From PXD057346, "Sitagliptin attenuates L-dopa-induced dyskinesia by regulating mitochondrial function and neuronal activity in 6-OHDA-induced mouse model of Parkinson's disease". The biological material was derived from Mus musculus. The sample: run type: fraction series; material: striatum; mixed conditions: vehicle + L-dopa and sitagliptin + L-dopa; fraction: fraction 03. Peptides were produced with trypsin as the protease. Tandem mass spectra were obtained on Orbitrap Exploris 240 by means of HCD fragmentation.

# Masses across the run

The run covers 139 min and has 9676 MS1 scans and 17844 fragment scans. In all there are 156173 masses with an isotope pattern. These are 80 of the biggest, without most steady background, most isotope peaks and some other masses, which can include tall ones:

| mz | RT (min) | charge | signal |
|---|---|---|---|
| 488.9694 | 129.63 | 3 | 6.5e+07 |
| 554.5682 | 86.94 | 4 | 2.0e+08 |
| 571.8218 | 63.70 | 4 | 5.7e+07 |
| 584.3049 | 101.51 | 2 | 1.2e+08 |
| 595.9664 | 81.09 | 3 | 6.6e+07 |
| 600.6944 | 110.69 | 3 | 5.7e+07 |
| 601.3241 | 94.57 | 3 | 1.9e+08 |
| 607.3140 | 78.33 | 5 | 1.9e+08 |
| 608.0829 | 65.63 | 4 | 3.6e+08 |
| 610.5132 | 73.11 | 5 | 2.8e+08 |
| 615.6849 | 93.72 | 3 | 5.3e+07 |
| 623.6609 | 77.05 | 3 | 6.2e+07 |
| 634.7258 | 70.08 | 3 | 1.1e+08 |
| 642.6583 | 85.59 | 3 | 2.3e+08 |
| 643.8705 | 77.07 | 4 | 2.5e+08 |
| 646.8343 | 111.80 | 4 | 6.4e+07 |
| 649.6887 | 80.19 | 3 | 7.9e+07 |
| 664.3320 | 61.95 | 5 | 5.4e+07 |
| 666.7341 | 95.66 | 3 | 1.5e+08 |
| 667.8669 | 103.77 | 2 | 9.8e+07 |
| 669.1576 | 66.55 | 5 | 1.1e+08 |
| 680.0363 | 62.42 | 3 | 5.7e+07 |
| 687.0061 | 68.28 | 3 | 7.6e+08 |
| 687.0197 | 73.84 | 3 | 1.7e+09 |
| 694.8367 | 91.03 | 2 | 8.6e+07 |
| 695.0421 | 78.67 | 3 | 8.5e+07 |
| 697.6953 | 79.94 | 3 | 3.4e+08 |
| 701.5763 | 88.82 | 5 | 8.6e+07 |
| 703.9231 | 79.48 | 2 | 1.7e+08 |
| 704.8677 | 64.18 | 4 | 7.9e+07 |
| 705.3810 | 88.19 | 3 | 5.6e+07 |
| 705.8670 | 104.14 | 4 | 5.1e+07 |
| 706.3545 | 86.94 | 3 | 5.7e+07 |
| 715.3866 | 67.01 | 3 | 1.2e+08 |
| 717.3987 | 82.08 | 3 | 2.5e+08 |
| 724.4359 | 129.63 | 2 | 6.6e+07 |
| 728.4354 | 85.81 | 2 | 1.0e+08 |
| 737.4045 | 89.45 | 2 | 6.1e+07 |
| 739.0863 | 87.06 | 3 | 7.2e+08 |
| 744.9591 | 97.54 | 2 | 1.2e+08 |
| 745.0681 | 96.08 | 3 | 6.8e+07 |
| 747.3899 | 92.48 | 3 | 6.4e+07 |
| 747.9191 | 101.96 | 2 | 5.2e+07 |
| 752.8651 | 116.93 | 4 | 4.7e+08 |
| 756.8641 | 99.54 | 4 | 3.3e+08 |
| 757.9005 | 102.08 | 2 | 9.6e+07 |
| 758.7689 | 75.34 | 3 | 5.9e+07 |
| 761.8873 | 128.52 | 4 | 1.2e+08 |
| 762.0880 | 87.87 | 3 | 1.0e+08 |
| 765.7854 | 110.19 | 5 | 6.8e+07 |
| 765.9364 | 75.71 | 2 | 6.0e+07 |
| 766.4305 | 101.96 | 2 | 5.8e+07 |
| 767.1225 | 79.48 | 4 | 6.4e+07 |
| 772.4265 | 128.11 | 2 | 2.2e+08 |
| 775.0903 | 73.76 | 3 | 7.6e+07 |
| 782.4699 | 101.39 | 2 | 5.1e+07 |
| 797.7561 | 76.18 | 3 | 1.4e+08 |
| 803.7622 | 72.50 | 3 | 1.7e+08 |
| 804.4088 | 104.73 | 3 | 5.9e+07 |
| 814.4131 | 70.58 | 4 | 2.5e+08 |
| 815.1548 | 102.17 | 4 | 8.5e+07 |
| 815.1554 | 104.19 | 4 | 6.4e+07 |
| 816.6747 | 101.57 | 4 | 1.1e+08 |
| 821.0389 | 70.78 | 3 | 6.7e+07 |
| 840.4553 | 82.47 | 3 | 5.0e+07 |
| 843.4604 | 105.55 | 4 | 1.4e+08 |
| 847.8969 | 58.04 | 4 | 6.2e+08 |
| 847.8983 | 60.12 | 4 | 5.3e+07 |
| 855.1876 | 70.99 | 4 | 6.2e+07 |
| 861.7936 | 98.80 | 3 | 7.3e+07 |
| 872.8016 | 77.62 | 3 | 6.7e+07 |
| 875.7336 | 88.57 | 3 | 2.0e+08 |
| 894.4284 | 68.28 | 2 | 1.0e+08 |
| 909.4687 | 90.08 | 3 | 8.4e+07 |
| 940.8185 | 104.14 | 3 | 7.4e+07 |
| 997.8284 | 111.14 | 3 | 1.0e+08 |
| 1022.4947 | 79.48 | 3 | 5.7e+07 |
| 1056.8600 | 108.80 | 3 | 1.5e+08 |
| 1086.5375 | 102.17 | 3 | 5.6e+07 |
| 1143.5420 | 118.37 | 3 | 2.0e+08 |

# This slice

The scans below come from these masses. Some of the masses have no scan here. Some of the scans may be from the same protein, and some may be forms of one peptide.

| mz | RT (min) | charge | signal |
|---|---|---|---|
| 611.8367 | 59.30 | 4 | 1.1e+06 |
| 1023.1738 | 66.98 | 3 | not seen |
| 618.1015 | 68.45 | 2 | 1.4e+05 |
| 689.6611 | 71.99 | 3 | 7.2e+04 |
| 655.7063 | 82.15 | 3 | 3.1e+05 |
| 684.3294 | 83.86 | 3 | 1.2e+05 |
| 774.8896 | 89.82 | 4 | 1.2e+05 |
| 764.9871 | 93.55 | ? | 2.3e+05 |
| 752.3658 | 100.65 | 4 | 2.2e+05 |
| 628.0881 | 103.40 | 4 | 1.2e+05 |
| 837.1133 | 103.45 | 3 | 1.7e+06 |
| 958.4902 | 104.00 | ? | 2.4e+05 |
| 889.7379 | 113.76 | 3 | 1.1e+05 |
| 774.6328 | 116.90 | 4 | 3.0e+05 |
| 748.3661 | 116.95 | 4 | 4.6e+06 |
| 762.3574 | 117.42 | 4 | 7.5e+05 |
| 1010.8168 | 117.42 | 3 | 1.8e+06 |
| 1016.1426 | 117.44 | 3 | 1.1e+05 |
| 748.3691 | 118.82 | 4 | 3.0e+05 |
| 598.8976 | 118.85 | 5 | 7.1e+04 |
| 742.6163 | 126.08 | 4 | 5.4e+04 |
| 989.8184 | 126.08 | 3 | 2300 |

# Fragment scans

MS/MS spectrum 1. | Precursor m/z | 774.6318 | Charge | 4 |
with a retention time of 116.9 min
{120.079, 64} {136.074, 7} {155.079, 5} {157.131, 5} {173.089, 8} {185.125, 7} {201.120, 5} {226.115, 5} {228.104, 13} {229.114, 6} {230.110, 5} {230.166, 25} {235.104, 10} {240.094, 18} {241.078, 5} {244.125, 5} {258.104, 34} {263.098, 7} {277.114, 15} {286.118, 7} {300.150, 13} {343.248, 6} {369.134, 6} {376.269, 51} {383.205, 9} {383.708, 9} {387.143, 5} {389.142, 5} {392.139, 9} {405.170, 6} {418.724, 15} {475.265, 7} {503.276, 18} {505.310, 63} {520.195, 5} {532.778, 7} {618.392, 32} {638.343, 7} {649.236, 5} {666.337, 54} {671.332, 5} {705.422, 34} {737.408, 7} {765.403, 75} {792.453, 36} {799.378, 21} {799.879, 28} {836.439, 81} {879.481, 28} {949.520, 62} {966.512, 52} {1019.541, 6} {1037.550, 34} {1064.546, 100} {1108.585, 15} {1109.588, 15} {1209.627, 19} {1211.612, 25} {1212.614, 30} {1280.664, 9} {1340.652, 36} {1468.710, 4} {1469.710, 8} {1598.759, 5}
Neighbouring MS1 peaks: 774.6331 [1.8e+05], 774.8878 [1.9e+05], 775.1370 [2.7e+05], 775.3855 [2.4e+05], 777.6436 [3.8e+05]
Peptide: (+229.16)-LC(+57.02)YVALDFEQEMATAASSSSLEK(+229.16)S
Match probability: 95%
Close rivals: (+229.16)-LC(+57.02)YVALDFEQEMATASASSSLEK(+229.16)S [5%]
The order of two neighbouring residues is in doubt.
Explained peaks under the best match: immonium F (120.079); immonium Y (136.074); AT-H2O internal (155.079); AL-CO internal (157.131); AT internal (173.089); AL internal (185.125); SL internal (201.120); ATA-H2O internal (226.115); LD internal (229.114); AAS internal (230.110); tag ion (230.166); DF-CO internal (235.104); EQ-H2O internal (240.094); ATA internal (244.125); EQ internal (258.104); DF internal (263.098); FE internal (277.114); ALD internal (300.150); b1 (343.248); EQE-H2O internal (369.134); EQE internal (387.143); QEM internal (389.142); DFE internal (392.139); FEQ internal (405.170); b2 (503.276); DFEQ internal (520.195); a3 (638.343); b3 (666.337); y4 (705.422); a4 (737.408); b4 (765.403); y5 (792.453); b5 (836.439); y6 (879.481); b6 (949.520); y7 (966.512); b7 (1064.546); b8 (1211.612); b8 isotope (1212.614); b9 (1340.652); b10 (1468.710); b10 isotope (1469.710)

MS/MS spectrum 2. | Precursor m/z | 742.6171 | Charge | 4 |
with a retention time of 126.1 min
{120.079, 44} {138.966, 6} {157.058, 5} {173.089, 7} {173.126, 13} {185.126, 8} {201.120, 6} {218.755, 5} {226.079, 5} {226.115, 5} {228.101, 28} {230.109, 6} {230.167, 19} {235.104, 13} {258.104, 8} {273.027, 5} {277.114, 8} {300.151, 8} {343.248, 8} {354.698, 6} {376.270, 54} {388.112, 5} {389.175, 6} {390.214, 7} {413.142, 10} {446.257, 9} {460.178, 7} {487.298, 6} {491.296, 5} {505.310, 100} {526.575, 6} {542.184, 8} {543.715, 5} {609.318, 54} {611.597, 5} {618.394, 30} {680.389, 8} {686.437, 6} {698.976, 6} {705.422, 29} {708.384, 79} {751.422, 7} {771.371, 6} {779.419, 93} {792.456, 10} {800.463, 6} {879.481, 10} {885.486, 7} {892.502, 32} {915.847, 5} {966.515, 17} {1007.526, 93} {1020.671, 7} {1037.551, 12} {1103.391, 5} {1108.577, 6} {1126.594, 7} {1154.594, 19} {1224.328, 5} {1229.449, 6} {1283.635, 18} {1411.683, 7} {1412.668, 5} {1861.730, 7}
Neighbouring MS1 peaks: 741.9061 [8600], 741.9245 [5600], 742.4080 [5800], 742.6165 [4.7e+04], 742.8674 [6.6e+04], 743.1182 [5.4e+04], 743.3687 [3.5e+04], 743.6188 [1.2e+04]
Peptide: (+229.16)-LCYVALDFEQEM(+15.99)ATAASSSSLEK(+229.16)
Match probability: 99%
Explained peaks: immonium F (120.079); AT internal (173.089); SL-CO internal (173.126); AL internal (185.126); SL internal (201.120); AAS internal (230.109); tag ion (230.167); EQ internal (258.104); FE internal (277.114); ALD internal (300.151); b1 (343.248); y1 (376.270); b2 (446.257); y2-H2O (487.298); y2 (505.310); b3 (609.318); y3 (618.394); a4 (680.389); y4 (705.422); b4 (708.384); a5 (751.422); b5 (779.419); y5 (792.456); y6 (879.481); b6 (892.502); y7 (966.515); b7 (1007.526); y8 (1037.551); y9 (1108.577); a8 (1126.594); b8 (1154.594); b9 (1283.635); b10 (1411.683)

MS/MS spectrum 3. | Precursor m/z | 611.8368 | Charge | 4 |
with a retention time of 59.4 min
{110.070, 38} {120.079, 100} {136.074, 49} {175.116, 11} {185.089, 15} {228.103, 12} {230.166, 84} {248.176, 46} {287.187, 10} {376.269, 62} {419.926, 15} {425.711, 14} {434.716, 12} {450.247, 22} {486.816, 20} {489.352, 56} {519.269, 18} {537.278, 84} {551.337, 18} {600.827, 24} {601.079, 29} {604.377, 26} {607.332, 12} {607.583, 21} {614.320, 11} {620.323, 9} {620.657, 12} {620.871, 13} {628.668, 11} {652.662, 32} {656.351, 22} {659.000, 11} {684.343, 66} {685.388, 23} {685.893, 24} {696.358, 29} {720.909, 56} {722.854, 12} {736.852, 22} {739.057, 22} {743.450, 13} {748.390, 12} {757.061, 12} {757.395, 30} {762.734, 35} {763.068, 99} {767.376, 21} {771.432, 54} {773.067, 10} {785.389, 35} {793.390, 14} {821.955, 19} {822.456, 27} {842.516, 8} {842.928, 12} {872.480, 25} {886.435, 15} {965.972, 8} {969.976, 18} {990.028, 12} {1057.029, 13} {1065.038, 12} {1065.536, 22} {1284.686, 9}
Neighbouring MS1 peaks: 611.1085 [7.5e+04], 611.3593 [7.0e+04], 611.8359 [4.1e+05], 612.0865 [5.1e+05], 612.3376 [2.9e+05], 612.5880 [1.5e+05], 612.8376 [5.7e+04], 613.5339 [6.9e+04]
Peptide: (+229.16)-GYSFTTTAEREIVRDIK(+229.16)
Match probability: 99%
Explained peaks: immonium F (120.079); immonium Y (136.074); tag ion (230.166); b1 (287.187); y1 (376.269); y8+++ (419.926); b2 (450.247); y6++ (486.816); y2 (489.352); b3-H2O (519.269); b3 (537.278); y7++ (551.337); y3 (604.377); parent-H2O++++ (607.332); parent-NH3++++ (607.583); b14+++ (614.320); y8-NH3++ (620.871); b15+++ (652.662); a4 (656.351); b4 (684.343); y9-NH3++ (685.388); y9-NH3++ isotope (685.893); y10-NH3++ (720.909); b11++ (736.852); y4-NH3 (743.450); a5 (757.395); b5-H2O (767.376); y11-NH3++ (771.432); b5 (785.389); b12++ (793.390); y12-NH3++ (821.955); y12-NH3++ isotope (822.456); y5-NH3 (842.516); b13++ (842.928); y13-NH3++ (872.480); b6 (886.435); b15-NH3++ (969.976)

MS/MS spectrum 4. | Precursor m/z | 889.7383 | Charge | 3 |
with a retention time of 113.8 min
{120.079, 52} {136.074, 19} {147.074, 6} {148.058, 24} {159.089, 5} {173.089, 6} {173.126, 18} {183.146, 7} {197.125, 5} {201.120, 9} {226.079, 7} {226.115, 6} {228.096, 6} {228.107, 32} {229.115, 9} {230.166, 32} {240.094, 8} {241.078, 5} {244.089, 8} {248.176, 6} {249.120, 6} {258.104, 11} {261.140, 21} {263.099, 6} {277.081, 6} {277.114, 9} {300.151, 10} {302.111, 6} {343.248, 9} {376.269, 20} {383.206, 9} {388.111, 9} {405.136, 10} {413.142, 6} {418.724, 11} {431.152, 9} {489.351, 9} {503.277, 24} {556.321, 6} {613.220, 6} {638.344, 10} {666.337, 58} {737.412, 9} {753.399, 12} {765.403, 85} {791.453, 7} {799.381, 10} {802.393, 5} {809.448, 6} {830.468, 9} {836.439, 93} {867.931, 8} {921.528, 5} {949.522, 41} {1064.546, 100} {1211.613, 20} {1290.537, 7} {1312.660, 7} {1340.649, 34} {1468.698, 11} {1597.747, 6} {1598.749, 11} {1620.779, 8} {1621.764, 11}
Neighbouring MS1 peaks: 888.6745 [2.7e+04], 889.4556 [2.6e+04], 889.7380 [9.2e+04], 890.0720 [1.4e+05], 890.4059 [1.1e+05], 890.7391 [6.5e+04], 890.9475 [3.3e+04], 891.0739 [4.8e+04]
Against scan 1, this peptide measures about 428.31 Da lighter. Shared peaks include scan 1's b3, b4, b5, b6, b7, b8, b9 and b10.
Peptide: (+229.16)-LC(+57.02)YVALDFEQEM(+15.99)ATAASSSSLE
Match probability: 99%
Explained peaks: immonium F (120.079); immonium Y (136.074); y1 (148.058); AT internal (173.089); SL-CO internal (173.126); SL internal (201.120); LD internal (229.115); tag ion (230.166); EQ-H2O internal (240.094); FE-CO internal (249.120); EQ internal (258.104); y2 (261.140); DF internal (263.099); EM(+15.99) internal (277.081); FE internal (277.114); ALD internal (300.151); b1 (343.248); QEM(+15.99) internal (405.136); b2 (503.277); a3 (638.344); b3 (666.337); a4 (737.412); b4 (765.403); b5 (836.439); a6 (921.528); b6 (949.522); b7 (1064.546); b8 (1211.613); a9 (1312.660); b9 (1340.649); b10 (1468.698); b11 (1597.747); b11 isotope (1598.749)

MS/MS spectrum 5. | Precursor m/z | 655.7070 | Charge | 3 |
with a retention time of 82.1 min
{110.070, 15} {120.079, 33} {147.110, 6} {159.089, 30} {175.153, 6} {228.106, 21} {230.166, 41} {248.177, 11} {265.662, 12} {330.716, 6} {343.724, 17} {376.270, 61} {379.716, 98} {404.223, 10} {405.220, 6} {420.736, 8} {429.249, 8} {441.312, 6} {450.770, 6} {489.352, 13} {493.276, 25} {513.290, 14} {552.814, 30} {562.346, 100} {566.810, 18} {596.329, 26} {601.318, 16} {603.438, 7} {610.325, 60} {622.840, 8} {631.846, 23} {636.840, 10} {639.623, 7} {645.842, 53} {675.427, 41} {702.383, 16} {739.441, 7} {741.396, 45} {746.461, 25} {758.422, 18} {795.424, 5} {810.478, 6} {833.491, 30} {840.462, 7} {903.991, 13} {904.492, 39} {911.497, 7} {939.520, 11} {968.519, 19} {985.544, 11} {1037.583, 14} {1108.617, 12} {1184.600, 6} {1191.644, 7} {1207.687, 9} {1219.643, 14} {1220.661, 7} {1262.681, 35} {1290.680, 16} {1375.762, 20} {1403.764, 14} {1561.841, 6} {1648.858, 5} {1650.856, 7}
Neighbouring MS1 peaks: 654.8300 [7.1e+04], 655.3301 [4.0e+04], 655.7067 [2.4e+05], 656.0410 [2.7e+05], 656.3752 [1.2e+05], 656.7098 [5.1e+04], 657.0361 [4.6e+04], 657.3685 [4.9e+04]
Peptide: (+229.16)-SGRIDVAGFSALWK(+229.16)
Match probability: 99%
Explained peaks: immonium F (120.079); immonium W (159.089); tag ion (230.166); b3++ (265.662); y1 (376.270); b5++ (379.716); b6-NH3++ (420.736); b6++ (429.249); b8++ (493.276); b3-NH3 (513.290); y2 (562.346); b9++ (566.810); b10-H2O++ (601.318); b10++ (610.325); b11-H2O++ (636.840); b11++ (645.842); y3 (675.427); b12++ (702.383); b5-NH3 (741.396); y4 (746.461); b5 (758.422); b13++ (795.424); y5 (833.491); b6-NH3 (840.462); b7-NH3 (911.497); b8-NH3 (968.519); b8 (985.544); y7 (1037.583); y8 (1108.617); a10 (1191.644); y9 (1207.687); b10 (1219.643); a11 (1262.681); b11 (1290.680); a12 (1375.762); b12 (1403.764)

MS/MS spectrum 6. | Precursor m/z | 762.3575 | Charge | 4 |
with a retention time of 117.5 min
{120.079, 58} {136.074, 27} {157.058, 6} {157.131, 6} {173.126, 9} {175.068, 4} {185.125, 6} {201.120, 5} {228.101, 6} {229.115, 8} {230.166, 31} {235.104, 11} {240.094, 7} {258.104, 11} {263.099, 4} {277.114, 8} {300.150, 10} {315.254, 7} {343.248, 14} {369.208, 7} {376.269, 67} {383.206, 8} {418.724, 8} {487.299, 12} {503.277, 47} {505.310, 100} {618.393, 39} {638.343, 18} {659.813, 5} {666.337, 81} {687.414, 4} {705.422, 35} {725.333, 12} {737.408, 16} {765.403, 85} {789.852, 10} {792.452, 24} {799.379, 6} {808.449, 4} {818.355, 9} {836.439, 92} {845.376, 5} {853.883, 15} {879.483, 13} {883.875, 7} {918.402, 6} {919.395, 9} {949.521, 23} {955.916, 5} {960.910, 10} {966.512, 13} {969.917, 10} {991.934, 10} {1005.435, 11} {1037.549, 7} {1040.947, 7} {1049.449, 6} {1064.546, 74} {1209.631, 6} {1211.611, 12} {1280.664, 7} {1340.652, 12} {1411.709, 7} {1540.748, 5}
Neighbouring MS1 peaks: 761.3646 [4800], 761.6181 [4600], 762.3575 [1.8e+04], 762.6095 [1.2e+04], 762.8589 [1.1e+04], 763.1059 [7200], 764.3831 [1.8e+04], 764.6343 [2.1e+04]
Compared with scan 1, this peptide measures about 49.10 Da lighter. Shared peaks include that scan's b2, b3, b4, b5, b6, b7, b8 and b9.
Peptide: (+229.16)-LC(+57.02)YVALDFEQEMATAASSSSLEK(+229.16) with a calcium ion in place of two protons (+37.947 Da); the site is not settled
Match probability: 90%
Explained peaks: immonium F (120.079); immonium Y (136.074); SS-H2O internal (157.058); AL-CO internal (157.131); SL-CO internal (173.126); SS internal (175.068); AL internal (185.125); SL internal (201.120); LD internal (229.115); tag ion (230.166); DF-CO internal (235.104); EQ-H2O internal (240.094); EQ internal (258.104); DF internal (263.099); FE internal (277.114); ALD internal (300.150); a1 (315.254); b1 (343.248); y1 (376.269); y2-H2O (487.299); b2 (503.277); y2 (505.310); y3 (618.393); a3 (638.343); b3 (666.337); y4-H2O (687.414); y4 (705.422); a4 (737.408); b4 (765.403); y13++ (789.852); y5 (792.452); a5 (808.449); b5 (836.439); y14++ (853.883); y6 (879.483); y15++ (918.402); b6 (949.521); y7 (966.512); y16++ (991.934); y8 (1037.549); y17++ (1049.449); b7 (1064.546); y10 (1209.631); b8 (1211.611); y11 (1280.664); b9 (1340.652); y12 (1411.709)

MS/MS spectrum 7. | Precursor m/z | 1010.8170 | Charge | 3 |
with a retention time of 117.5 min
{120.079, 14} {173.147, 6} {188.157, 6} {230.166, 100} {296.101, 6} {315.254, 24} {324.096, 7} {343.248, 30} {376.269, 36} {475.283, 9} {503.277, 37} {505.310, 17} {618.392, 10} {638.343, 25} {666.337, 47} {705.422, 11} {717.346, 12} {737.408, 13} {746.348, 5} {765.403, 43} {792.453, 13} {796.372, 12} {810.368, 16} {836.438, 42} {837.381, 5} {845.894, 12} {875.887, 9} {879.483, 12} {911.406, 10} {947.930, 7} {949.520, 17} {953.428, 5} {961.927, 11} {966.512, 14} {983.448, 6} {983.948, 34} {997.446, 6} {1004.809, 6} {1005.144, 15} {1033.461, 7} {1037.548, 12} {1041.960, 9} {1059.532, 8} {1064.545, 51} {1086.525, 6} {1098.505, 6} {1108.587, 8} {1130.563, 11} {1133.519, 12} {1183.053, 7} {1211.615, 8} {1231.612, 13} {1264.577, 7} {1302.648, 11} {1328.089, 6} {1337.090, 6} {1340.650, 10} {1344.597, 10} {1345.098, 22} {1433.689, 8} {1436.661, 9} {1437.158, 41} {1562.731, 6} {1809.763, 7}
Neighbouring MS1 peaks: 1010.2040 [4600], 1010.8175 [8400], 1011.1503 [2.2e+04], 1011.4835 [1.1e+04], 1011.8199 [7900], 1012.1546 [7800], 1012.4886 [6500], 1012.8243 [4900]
Peptide: none found

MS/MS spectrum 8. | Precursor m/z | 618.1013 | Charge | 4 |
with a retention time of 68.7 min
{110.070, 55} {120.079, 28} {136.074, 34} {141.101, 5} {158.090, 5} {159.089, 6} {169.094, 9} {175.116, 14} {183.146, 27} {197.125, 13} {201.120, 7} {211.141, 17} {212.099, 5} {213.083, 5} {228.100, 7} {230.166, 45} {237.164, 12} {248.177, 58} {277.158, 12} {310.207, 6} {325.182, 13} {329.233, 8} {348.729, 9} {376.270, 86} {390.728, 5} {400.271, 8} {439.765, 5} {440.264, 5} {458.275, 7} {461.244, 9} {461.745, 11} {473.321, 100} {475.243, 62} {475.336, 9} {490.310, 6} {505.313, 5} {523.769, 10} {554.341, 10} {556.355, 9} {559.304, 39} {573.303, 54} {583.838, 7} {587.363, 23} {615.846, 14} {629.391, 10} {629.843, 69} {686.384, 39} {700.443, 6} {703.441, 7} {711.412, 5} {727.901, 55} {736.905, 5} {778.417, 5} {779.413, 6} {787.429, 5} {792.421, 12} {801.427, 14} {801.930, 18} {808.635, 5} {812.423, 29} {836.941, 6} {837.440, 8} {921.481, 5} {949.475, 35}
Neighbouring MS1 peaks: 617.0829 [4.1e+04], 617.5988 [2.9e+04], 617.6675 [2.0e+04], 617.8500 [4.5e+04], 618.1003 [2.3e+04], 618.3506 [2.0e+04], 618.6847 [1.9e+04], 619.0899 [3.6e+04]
Peptide: (+229.16)-VAPEEH(+57.02)PVLLTEAPLNPK(+229.16)
Match probability: 35%
Close rivals: (+229.16)-VAPE(+57.02)EHPVLLTEAPLNPK(+229.16) [20%]; (+229.16)-VAPEE(+57.02)HPVLLTEAPLNPK(+229.16) [20%]
Positional isomers that this scan does not fully resolve.
Explained peaks under the best match: immonium H (110.070); AP-CO internal (141.101); AP internal (169.094); PL-CO internal (183.146); PV internal (197.125); PL internal (211.141); NP internal (212.099); tag ion (230.166); y2++ (237.164); PVL internal (310.207); PLN internal (325.182); b1 (329.233); y1 (376.270); b2 (400.271); y2 (473.321); b6++ (475.243); b7++ (523.769); b8++ (573.303); y3 (587.363); b9++ (629.843); b10++ (686.384); y4 (700.443); b11-H2O++ (727.901); b11++ (736.905); b12-H2O++ (792.421); b12++ (801.427); b12++ isotope (801.930); b13++ (836.941); b13++ isotope (837.440); a6 (921.481); b6 (949.475)

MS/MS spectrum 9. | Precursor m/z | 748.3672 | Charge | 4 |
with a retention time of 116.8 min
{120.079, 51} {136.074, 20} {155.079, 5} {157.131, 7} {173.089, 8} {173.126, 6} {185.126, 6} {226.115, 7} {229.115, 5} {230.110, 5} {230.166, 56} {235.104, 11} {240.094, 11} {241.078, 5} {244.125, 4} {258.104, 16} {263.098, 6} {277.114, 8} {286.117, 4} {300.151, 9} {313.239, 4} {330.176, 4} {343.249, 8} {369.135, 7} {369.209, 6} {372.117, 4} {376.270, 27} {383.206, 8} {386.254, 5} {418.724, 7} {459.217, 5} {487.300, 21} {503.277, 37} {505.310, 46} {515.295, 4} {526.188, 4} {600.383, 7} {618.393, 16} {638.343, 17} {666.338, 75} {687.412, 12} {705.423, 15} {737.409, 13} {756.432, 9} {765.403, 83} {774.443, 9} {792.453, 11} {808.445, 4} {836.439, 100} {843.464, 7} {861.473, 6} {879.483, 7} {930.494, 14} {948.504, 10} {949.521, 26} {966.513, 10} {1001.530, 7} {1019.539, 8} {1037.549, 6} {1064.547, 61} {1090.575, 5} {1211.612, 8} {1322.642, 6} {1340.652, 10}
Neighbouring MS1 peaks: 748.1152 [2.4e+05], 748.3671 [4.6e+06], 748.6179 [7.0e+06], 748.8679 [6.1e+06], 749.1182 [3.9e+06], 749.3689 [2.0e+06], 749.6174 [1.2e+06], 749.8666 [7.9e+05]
Peptide: unassigned

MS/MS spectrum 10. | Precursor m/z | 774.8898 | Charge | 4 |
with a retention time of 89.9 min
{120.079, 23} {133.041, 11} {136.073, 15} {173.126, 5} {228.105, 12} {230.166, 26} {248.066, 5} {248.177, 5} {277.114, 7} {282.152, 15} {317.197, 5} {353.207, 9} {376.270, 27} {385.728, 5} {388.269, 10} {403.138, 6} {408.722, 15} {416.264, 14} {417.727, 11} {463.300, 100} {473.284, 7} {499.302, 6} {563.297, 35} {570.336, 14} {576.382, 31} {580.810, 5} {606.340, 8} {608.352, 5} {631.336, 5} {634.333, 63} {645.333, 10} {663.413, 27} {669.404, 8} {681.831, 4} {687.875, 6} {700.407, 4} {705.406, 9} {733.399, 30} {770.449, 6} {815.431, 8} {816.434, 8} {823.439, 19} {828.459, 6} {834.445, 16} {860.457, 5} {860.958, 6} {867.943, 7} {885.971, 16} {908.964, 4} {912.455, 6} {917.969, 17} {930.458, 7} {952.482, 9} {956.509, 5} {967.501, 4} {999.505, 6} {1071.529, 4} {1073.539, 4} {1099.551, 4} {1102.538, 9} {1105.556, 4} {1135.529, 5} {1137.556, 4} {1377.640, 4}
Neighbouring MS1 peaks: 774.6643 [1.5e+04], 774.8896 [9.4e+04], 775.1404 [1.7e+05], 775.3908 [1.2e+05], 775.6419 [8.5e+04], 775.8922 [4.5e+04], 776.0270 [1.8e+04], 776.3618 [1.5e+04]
Peptide: (+229.16)-SVM(+15.99)AVTADDNLK(+229.16)DYFEC(+57.02)SLSK(+229.16)
Match probability: 99%
Explained peaks: immonium F (120.079); immonium C(cam) (133.041); immonium Y (136.073); tag ion (230.166); C(+57.02)S internal (248.066); FE internal (277.114); b1 (317.197); y1 (376.270); a2 (388.269); TADD internal (403.138); b2 (416.264); y2 (463.300); K(+229.16)D internal (473.284); b3-CH4SO (499.302); b3 (563.297); b4-CH4SO (570.336); y3 (576.382); a4 (606.340); b4 (634.333); y4 (663.413); b5-CH4SO (669.404); DNLK(+229.16) internal (700.407); a5 (705.406); b5 (733.399); b6-CH4SO (770.449); b6-H2O (816.434); y5 (823.439); b6 (834.445); b12++ (860.457); b12++ isotope (860.958); y10++ (867.943); b13-H2O++ (908.964); b13++ (917.969); y6 (952.482); b8-CH4SO (956.509); b14++ (999.505); b9-CH4SO (1071.529); y7 (1099.551); b9 (1135.529); b16++ (1137.556); y9 (1377.640)

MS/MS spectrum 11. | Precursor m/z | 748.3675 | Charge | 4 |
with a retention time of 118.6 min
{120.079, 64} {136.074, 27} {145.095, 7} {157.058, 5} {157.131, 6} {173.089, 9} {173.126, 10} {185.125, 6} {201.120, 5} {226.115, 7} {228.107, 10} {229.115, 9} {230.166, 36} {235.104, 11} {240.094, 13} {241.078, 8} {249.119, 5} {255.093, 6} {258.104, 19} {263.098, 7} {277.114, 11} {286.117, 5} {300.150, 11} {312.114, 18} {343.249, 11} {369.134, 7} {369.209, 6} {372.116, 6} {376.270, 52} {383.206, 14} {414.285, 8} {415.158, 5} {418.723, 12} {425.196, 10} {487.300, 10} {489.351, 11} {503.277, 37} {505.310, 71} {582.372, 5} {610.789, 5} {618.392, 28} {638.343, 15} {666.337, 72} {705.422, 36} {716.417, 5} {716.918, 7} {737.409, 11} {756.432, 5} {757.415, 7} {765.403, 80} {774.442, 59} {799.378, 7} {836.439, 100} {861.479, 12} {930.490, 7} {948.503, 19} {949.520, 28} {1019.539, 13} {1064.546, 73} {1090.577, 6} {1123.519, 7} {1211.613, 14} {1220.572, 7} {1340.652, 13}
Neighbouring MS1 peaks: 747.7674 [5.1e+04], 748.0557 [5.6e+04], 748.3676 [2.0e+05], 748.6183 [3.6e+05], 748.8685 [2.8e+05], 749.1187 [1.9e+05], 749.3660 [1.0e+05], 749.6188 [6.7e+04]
Compared with scan 2, this peptide measures about 23.00 Da heavier. Recurring here: that scan's b1, y1, y2, y3 and y4.
Peptide: (+229.16)-LC(+57.02)YVALDFEQEMATAASSS(-18.01)SLEK(+229.16)
Match probability: 85%
Explained peaks: immonium F (120.079); immonium Y (136.074); AT-CO internal (145.095); SS(-18.01) internal (157.058); AL-CO internal (157.131); AT internal (173.089); SL-CO internal (173.126); AL internal (185.125); SL internal (201.120); LD internal (229.115); tag ion (230.166); DF-CO internal (235.104); EQ-H2O internal (240.094); FE-CO internal (249.119); EQ internal (258.104); DF internal (263.098); FE internal (277.114); ALD internal (300.150); b1 (343.249); y1 (376.270); y2-H2O (487.300); b2 (503.277); y2 (505.310); y3 (618.392); a3 (638.343); b3 (666.337); y4 (705.422); a4 (737.409); y5-H2O (756.432); y5-NH3 (757.415); b4 (765.403); y5 (774.442); b5 (836.439); y6 (861.479); y7-H2O (930.490); y7 (948.503); b6 (949.520); y8 (1019.539); b7 (1064.546); y9 (1090.577); b8 (1211.613); b9 (1340.652)

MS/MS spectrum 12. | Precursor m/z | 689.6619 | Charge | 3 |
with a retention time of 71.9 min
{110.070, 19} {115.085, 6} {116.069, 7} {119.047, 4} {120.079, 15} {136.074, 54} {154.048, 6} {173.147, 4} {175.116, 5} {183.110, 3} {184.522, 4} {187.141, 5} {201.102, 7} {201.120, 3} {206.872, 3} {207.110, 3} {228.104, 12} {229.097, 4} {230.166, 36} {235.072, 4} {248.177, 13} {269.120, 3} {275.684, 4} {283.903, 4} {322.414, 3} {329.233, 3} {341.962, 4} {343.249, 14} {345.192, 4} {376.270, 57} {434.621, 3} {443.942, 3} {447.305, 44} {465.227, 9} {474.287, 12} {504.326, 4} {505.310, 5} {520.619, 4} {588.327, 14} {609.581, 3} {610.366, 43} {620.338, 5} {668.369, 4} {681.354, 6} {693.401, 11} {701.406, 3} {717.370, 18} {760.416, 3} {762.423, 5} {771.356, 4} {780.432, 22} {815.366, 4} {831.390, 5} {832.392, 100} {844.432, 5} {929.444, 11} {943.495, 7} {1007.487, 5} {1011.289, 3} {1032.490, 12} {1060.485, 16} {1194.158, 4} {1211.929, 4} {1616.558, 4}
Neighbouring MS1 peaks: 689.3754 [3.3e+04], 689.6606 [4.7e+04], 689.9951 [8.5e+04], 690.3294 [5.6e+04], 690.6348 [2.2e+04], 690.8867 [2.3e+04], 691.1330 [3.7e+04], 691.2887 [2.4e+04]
Peptide: (+229.16)-LMNEDPMYSM(+15.99)YAK(+229.16)
Match probability: 99%
Explained peaks: immonium Y (136.074); PM-CO internal (201.102); PM internal (229.097); tag ion (230.166); SM(+15.99) internal (235.072); b1 (343.249); y1 (376.270); y2 (447.305); b2 (474.287); b3 (588.327); y3 (610.366); y4-CH4SO (693.401); b4 (717.370); y5-CH4SO (780.432); b5-NH3 (815.366); b5 (832.392); y5 (844.432); b6 (929.444); y6-CH4SO (943.495); y6 (1007.487); a7 (1032.490); b7 (1060.485)

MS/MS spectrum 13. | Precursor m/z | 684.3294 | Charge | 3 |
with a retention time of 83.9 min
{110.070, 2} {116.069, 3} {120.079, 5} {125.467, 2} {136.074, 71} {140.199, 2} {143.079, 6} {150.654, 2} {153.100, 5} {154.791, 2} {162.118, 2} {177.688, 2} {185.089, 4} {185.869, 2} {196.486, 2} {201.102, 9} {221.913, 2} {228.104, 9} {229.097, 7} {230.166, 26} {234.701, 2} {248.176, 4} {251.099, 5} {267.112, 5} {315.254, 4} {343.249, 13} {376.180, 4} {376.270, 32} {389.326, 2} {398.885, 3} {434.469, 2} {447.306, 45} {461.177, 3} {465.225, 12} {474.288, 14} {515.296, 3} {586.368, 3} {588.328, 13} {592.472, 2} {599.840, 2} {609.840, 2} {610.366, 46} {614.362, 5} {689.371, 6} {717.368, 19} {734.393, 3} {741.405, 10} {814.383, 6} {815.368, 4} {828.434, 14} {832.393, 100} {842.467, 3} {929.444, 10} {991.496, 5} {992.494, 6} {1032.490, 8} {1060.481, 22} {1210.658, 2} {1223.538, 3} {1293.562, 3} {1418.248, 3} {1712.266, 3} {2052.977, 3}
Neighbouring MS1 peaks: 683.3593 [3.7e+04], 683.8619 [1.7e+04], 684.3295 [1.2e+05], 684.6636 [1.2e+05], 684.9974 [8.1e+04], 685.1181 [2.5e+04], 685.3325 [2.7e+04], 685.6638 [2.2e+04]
Compared with scan 12, the neutral mass is about 16.00 Da lighter. Shared peaks include that scan's b3, b4, b5, b6, b7, y1, y2 and y3. Moved by the same mass: that scan's y5 to 828.434, y6 to 991.496.
Peptide: (+229.16)-LMNEDPMYSMYAK(+229.16)
Match probability: 99%
Explained peaks: immonium Y (136.074); PM-CO internal (201.102); PM internal (229.097); tag ion (230.166); YS internal (251.099); a1 (315.254); b1 (343.249); y1 (376.270); y2 (447.306); b2 (474.288); b3 (588.328); y3 (610.366); a4 (689.371); b4 (717.368); y4 (741.405); b5-H2O (814.383); b5-NH3 (815.368); y5 (828.434); b5 (832.393); b6 (929.444); y6 (991.496); y6 isotope (992.494); a7 (1032.490); b7 (1060.481); b8 (1223.538)

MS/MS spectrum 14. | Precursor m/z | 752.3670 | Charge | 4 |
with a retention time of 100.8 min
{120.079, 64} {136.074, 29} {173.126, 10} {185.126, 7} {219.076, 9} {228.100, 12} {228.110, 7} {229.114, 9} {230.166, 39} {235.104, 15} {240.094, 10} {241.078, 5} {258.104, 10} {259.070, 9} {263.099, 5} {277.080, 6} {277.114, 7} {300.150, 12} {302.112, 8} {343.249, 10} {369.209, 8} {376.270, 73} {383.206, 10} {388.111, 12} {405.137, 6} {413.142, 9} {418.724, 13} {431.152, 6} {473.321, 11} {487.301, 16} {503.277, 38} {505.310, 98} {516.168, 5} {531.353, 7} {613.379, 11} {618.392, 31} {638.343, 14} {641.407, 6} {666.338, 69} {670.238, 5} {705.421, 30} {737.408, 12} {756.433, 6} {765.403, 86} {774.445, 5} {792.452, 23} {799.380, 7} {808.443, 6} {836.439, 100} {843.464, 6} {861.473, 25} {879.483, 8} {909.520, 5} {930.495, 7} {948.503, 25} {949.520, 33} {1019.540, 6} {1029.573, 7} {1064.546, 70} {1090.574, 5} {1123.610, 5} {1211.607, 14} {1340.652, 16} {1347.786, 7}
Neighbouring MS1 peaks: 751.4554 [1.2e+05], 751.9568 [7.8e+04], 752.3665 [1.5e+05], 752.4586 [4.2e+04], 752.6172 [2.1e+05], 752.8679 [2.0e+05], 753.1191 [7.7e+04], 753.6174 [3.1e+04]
Compared with scan 11, the neutral mass is about 16.00 Da heavier. Recurring here: that scan's y1, y2, y3, y4, y6, y7, y8 and y9.
Peptide: (+229.16)-LC(+57.02)YVALDFEQEM(+15.99)ATAASS(-18.01)SSLEK(+229.16)
Match probability: 55%
Close rivals: (+229.16)-LC(+57.02)YVALDFEQEM(+15.99)ATAASSS(-18.01)SLEK(+229.16) [20%]; (+229.16)-LC(+57.02)YVALDFEQEM(+15.99)ATAAS(-18.01)SSSLEK(+229.16) [15%]
Positional isomers that this scan does not fully resolve.
Explained peaks under the best match: immonium F (120.079); immonium Y (136.074); AL internal (185.126); M(+15.99)A internal (219.076); LD internal (229.114); tag ion (230.166); DF-CO internal (235.104); EQ-H2O internal (240.094); EQ internal (258.104); EM(+15.99)-H2O internal (259.070); DF internal (263.099); EM(+15.99) internal (277.080); FE internal (277.114); ALD internal (300.150); b1 (343.249); y1 (376.270); QEM(+15.99) internal (405.137); y2-H2O (487.301); b2 (503.277); y2 (505.310); y3 (618.392); a3 (638.343); b3 (666.338); y4 (705.421); a4 (737.408); b4 (765.403); y5-H2O (774.445); y5 (792.452); a5 (808.443); b5 (836.439); y6-H2O (843.464); y6 (861.473); y7-H2O (930.495); y7 (948.503); b6 (949.520); y8 (1019.540); b7 (1064.546); y9 (1090.574); b8 (1211.607); b9 (1340.652)

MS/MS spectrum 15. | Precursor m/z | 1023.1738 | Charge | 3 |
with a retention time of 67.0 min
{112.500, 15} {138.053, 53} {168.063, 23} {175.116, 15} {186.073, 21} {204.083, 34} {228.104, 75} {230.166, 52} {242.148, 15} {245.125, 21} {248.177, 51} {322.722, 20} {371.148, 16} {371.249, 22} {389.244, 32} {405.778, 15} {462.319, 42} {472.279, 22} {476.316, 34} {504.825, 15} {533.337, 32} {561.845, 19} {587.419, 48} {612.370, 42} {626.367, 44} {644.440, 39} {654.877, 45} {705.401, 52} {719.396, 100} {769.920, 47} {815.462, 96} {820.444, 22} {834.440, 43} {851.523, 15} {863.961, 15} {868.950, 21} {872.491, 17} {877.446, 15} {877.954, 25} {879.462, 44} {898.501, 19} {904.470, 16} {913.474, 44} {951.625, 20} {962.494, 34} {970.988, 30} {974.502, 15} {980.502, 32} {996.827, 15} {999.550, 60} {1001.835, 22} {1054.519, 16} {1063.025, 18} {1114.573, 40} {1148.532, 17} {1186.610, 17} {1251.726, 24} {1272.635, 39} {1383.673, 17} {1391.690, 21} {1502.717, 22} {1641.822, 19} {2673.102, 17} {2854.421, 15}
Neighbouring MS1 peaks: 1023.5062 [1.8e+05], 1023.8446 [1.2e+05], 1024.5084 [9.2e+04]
Peptide: (+229.16)-K(+229.16)GPPLGGGEGETESADTM(+15.99)PFVM(+15.99)LTR
Match probability: 99%
Explained peaks: y1 (175.116); tag ion (230.166); PF internal (245.125); b2++ (322.722); b3++ (371.249); y3 (389.244); y4-CH4SO (472.279); b5++ (476.316); b6++ (504.825); b7++ (533.337); b8++ (561.845); b1 (587.419); b9++ (626.367); b2 (644.440); b10++ (654.877); b11++ (719.396); b12++ (769.920); y7-CH4SO (815.462); b13++ (834.440); b14-H2O++ (868.950); b14++ (877.954); y7 (879.462); b15-H2O++ (904.470); b15++ (913.474); b5 (951.625); y8-CH4SO (962.494); b16++ (970.988); parent-CH4SO+++ (1001.835); b9 (1251.726)

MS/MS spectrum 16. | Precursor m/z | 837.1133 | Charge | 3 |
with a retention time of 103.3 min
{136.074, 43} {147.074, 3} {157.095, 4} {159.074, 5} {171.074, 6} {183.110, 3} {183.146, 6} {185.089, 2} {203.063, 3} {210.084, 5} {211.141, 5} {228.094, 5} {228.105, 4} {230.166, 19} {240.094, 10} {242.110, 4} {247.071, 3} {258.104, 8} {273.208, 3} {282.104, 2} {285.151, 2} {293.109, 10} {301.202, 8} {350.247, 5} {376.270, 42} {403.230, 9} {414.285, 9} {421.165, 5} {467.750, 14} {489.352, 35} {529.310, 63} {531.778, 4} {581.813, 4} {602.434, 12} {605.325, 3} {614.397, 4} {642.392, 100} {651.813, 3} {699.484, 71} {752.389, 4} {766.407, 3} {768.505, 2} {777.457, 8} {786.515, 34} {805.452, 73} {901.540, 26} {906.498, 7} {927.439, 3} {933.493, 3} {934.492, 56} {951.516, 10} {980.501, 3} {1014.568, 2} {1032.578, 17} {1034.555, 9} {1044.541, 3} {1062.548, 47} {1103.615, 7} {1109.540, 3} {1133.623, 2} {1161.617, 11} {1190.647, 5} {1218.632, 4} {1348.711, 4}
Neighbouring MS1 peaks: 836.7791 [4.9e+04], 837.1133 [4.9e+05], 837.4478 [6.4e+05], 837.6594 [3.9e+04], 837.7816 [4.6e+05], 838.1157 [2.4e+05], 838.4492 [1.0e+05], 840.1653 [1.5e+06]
Peptide: (+229.16)-AIDIYEQVGTSAMDSPLLK(+229.16)
Match probability: 99%
Explained peaks: immonium Y (136.074); VG internal (157.095); GT internal (159.074); PL-CO internal (183.146); SP internal (185.089); DS internal (203.063); PL internal (211.141); tag ion (230.166); EQ-H2O internal (240.094); MD internal (247.071); EQ internal (258.104); a1 (273.208); QVG internal (285.151); YE internal (293.109); b1 (301.202); y4++ (350.247); y1 (376.270); b2 (414.285); YEQ internal (421.165); y2 (489.352); b3 (529.310); y3 (602.434); a4 (614.397); b4 (642.392); y4 (699.484); y5-H2O (768.505); a5 (777.457); y5 (786.515); b5 (805.452); y6 (901.540); a6 (906.498); b6 (934.492); y7-H2O (1014.568); y7 (1032.578); a7 (1034.555); b7-H2O (1044.541); b7 (1062.548); y8 (1103.615); a8 (1133.623); b8 (1161.617); y9 (1190.647); b9 (1218.632); y11 (1348.711)

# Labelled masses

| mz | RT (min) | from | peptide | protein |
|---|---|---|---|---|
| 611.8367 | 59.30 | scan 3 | (+229.16)-GYSFTTTAEREIVRDIK(+229.16) | Actg1 (or a close relative) |
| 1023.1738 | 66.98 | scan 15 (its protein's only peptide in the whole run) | (+229.16)-K(+229.16)GPPLGGGEGETESADTM(+15.99)PFVM(+15.99)LTR | Upf2 (rests on one peptide) |
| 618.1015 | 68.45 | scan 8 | (+229.16)-VAPEEH(+57.02)PVLLTEAPLNPK(+229.16) (only a guess) | Actg1 (or a close relative), if the peptide is right |
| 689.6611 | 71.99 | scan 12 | (+229.16)-LMNEDPMYSM(+15.99)YAK(+229.16) | Stam |
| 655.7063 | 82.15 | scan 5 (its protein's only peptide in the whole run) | (+229.16)-SGRIDVAGFSALWK(+229.16) | Pef1 (rests on one peptide) |
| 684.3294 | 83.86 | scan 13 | (+229.16)-LMNEDPMYSMYAK(+229.16) | Stam |
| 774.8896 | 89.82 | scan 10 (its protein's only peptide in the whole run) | (+229.16)-SVM(+15.99)AVTADDNLK(+229.16)DYFEC(+57.02)SLSK(+229.16) | Pde4b (rests on one peptide) |
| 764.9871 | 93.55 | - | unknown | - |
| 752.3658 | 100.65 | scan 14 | (+229.16)-LC(+57.02)YVALDFEQEM(+15.99)ATAASS(-18.01)SSLEK(+229.16) (site uncertain) | Actg1 (or a close relative) |
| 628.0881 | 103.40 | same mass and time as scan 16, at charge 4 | (+229.16)-AIDIYEQVGTSAMDSPLLK(+229.16) | Napa |
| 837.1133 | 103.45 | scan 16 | (+229.16)-AIDIYEQVGTSAMDSPLLK(+229.16) | Napa |
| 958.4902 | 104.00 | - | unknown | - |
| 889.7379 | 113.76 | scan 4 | (+229.16)-LC(+57.02)YVALDFEQEM(+15.99)ATAASSSSLE | Actg1 (or a close relative) |
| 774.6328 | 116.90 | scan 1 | (+229.16)-LC(+57.02)YVALDFEQEMATAASSSSLEK(+229.16)S | Actg1 (or a close relative) |
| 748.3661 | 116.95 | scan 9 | unknown | - |
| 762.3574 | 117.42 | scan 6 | (+229.16)-LC(+57.02)YVALDFEQEMATAASSSSLEK(+229.16), carrying a calcium ion in place of two protons (+37.947 Da) at an undetermined site | Actg1 (or a close relative) |
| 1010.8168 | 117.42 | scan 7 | unknown | - |
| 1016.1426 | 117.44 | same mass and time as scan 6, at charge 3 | (+229.16)-LC(+57.02)YVALDFEQEMATAASSSSLEK(+229.16), carrying a calcium ion in place of two protons (+37.947 Da) at an undetermined site | Actg1 (or a close relative) |
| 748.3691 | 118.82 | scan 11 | (+229.16)-LC(+57.02)YVALDFEQEMATAASSS(-18.01)SLEK(+229.16) | Actg1 (or a close relative) |
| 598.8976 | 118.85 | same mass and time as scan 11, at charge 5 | (+229.16)-LC(+57.02)YVALDFEQEMATAASSS(-18.01)SLEK(+229.16) | Actg1 (or a close relative) |
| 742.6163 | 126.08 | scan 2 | (+229.16)-LCYVALDFEQEM(+15.99)ATAASSSSLEK(+229.16) | Actg1 (or a close relative) |
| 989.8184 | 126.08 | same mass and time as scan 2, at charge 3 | (+229.16)-LCYVALDFEQEM(+15.99)ATAASSSSLEK(+229.16) | Actg1 (or a close relative) |

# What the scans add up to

- Scans 1, 2, 3, 4, 6, 11 and 14: 4 peptides of Actin, cytoplasmic 2 (Actg1, P63260). These scans cover residues 197-213 and 216-239 of its 375 residues. Each could also come from a close relative. Scan 8 may belong here too.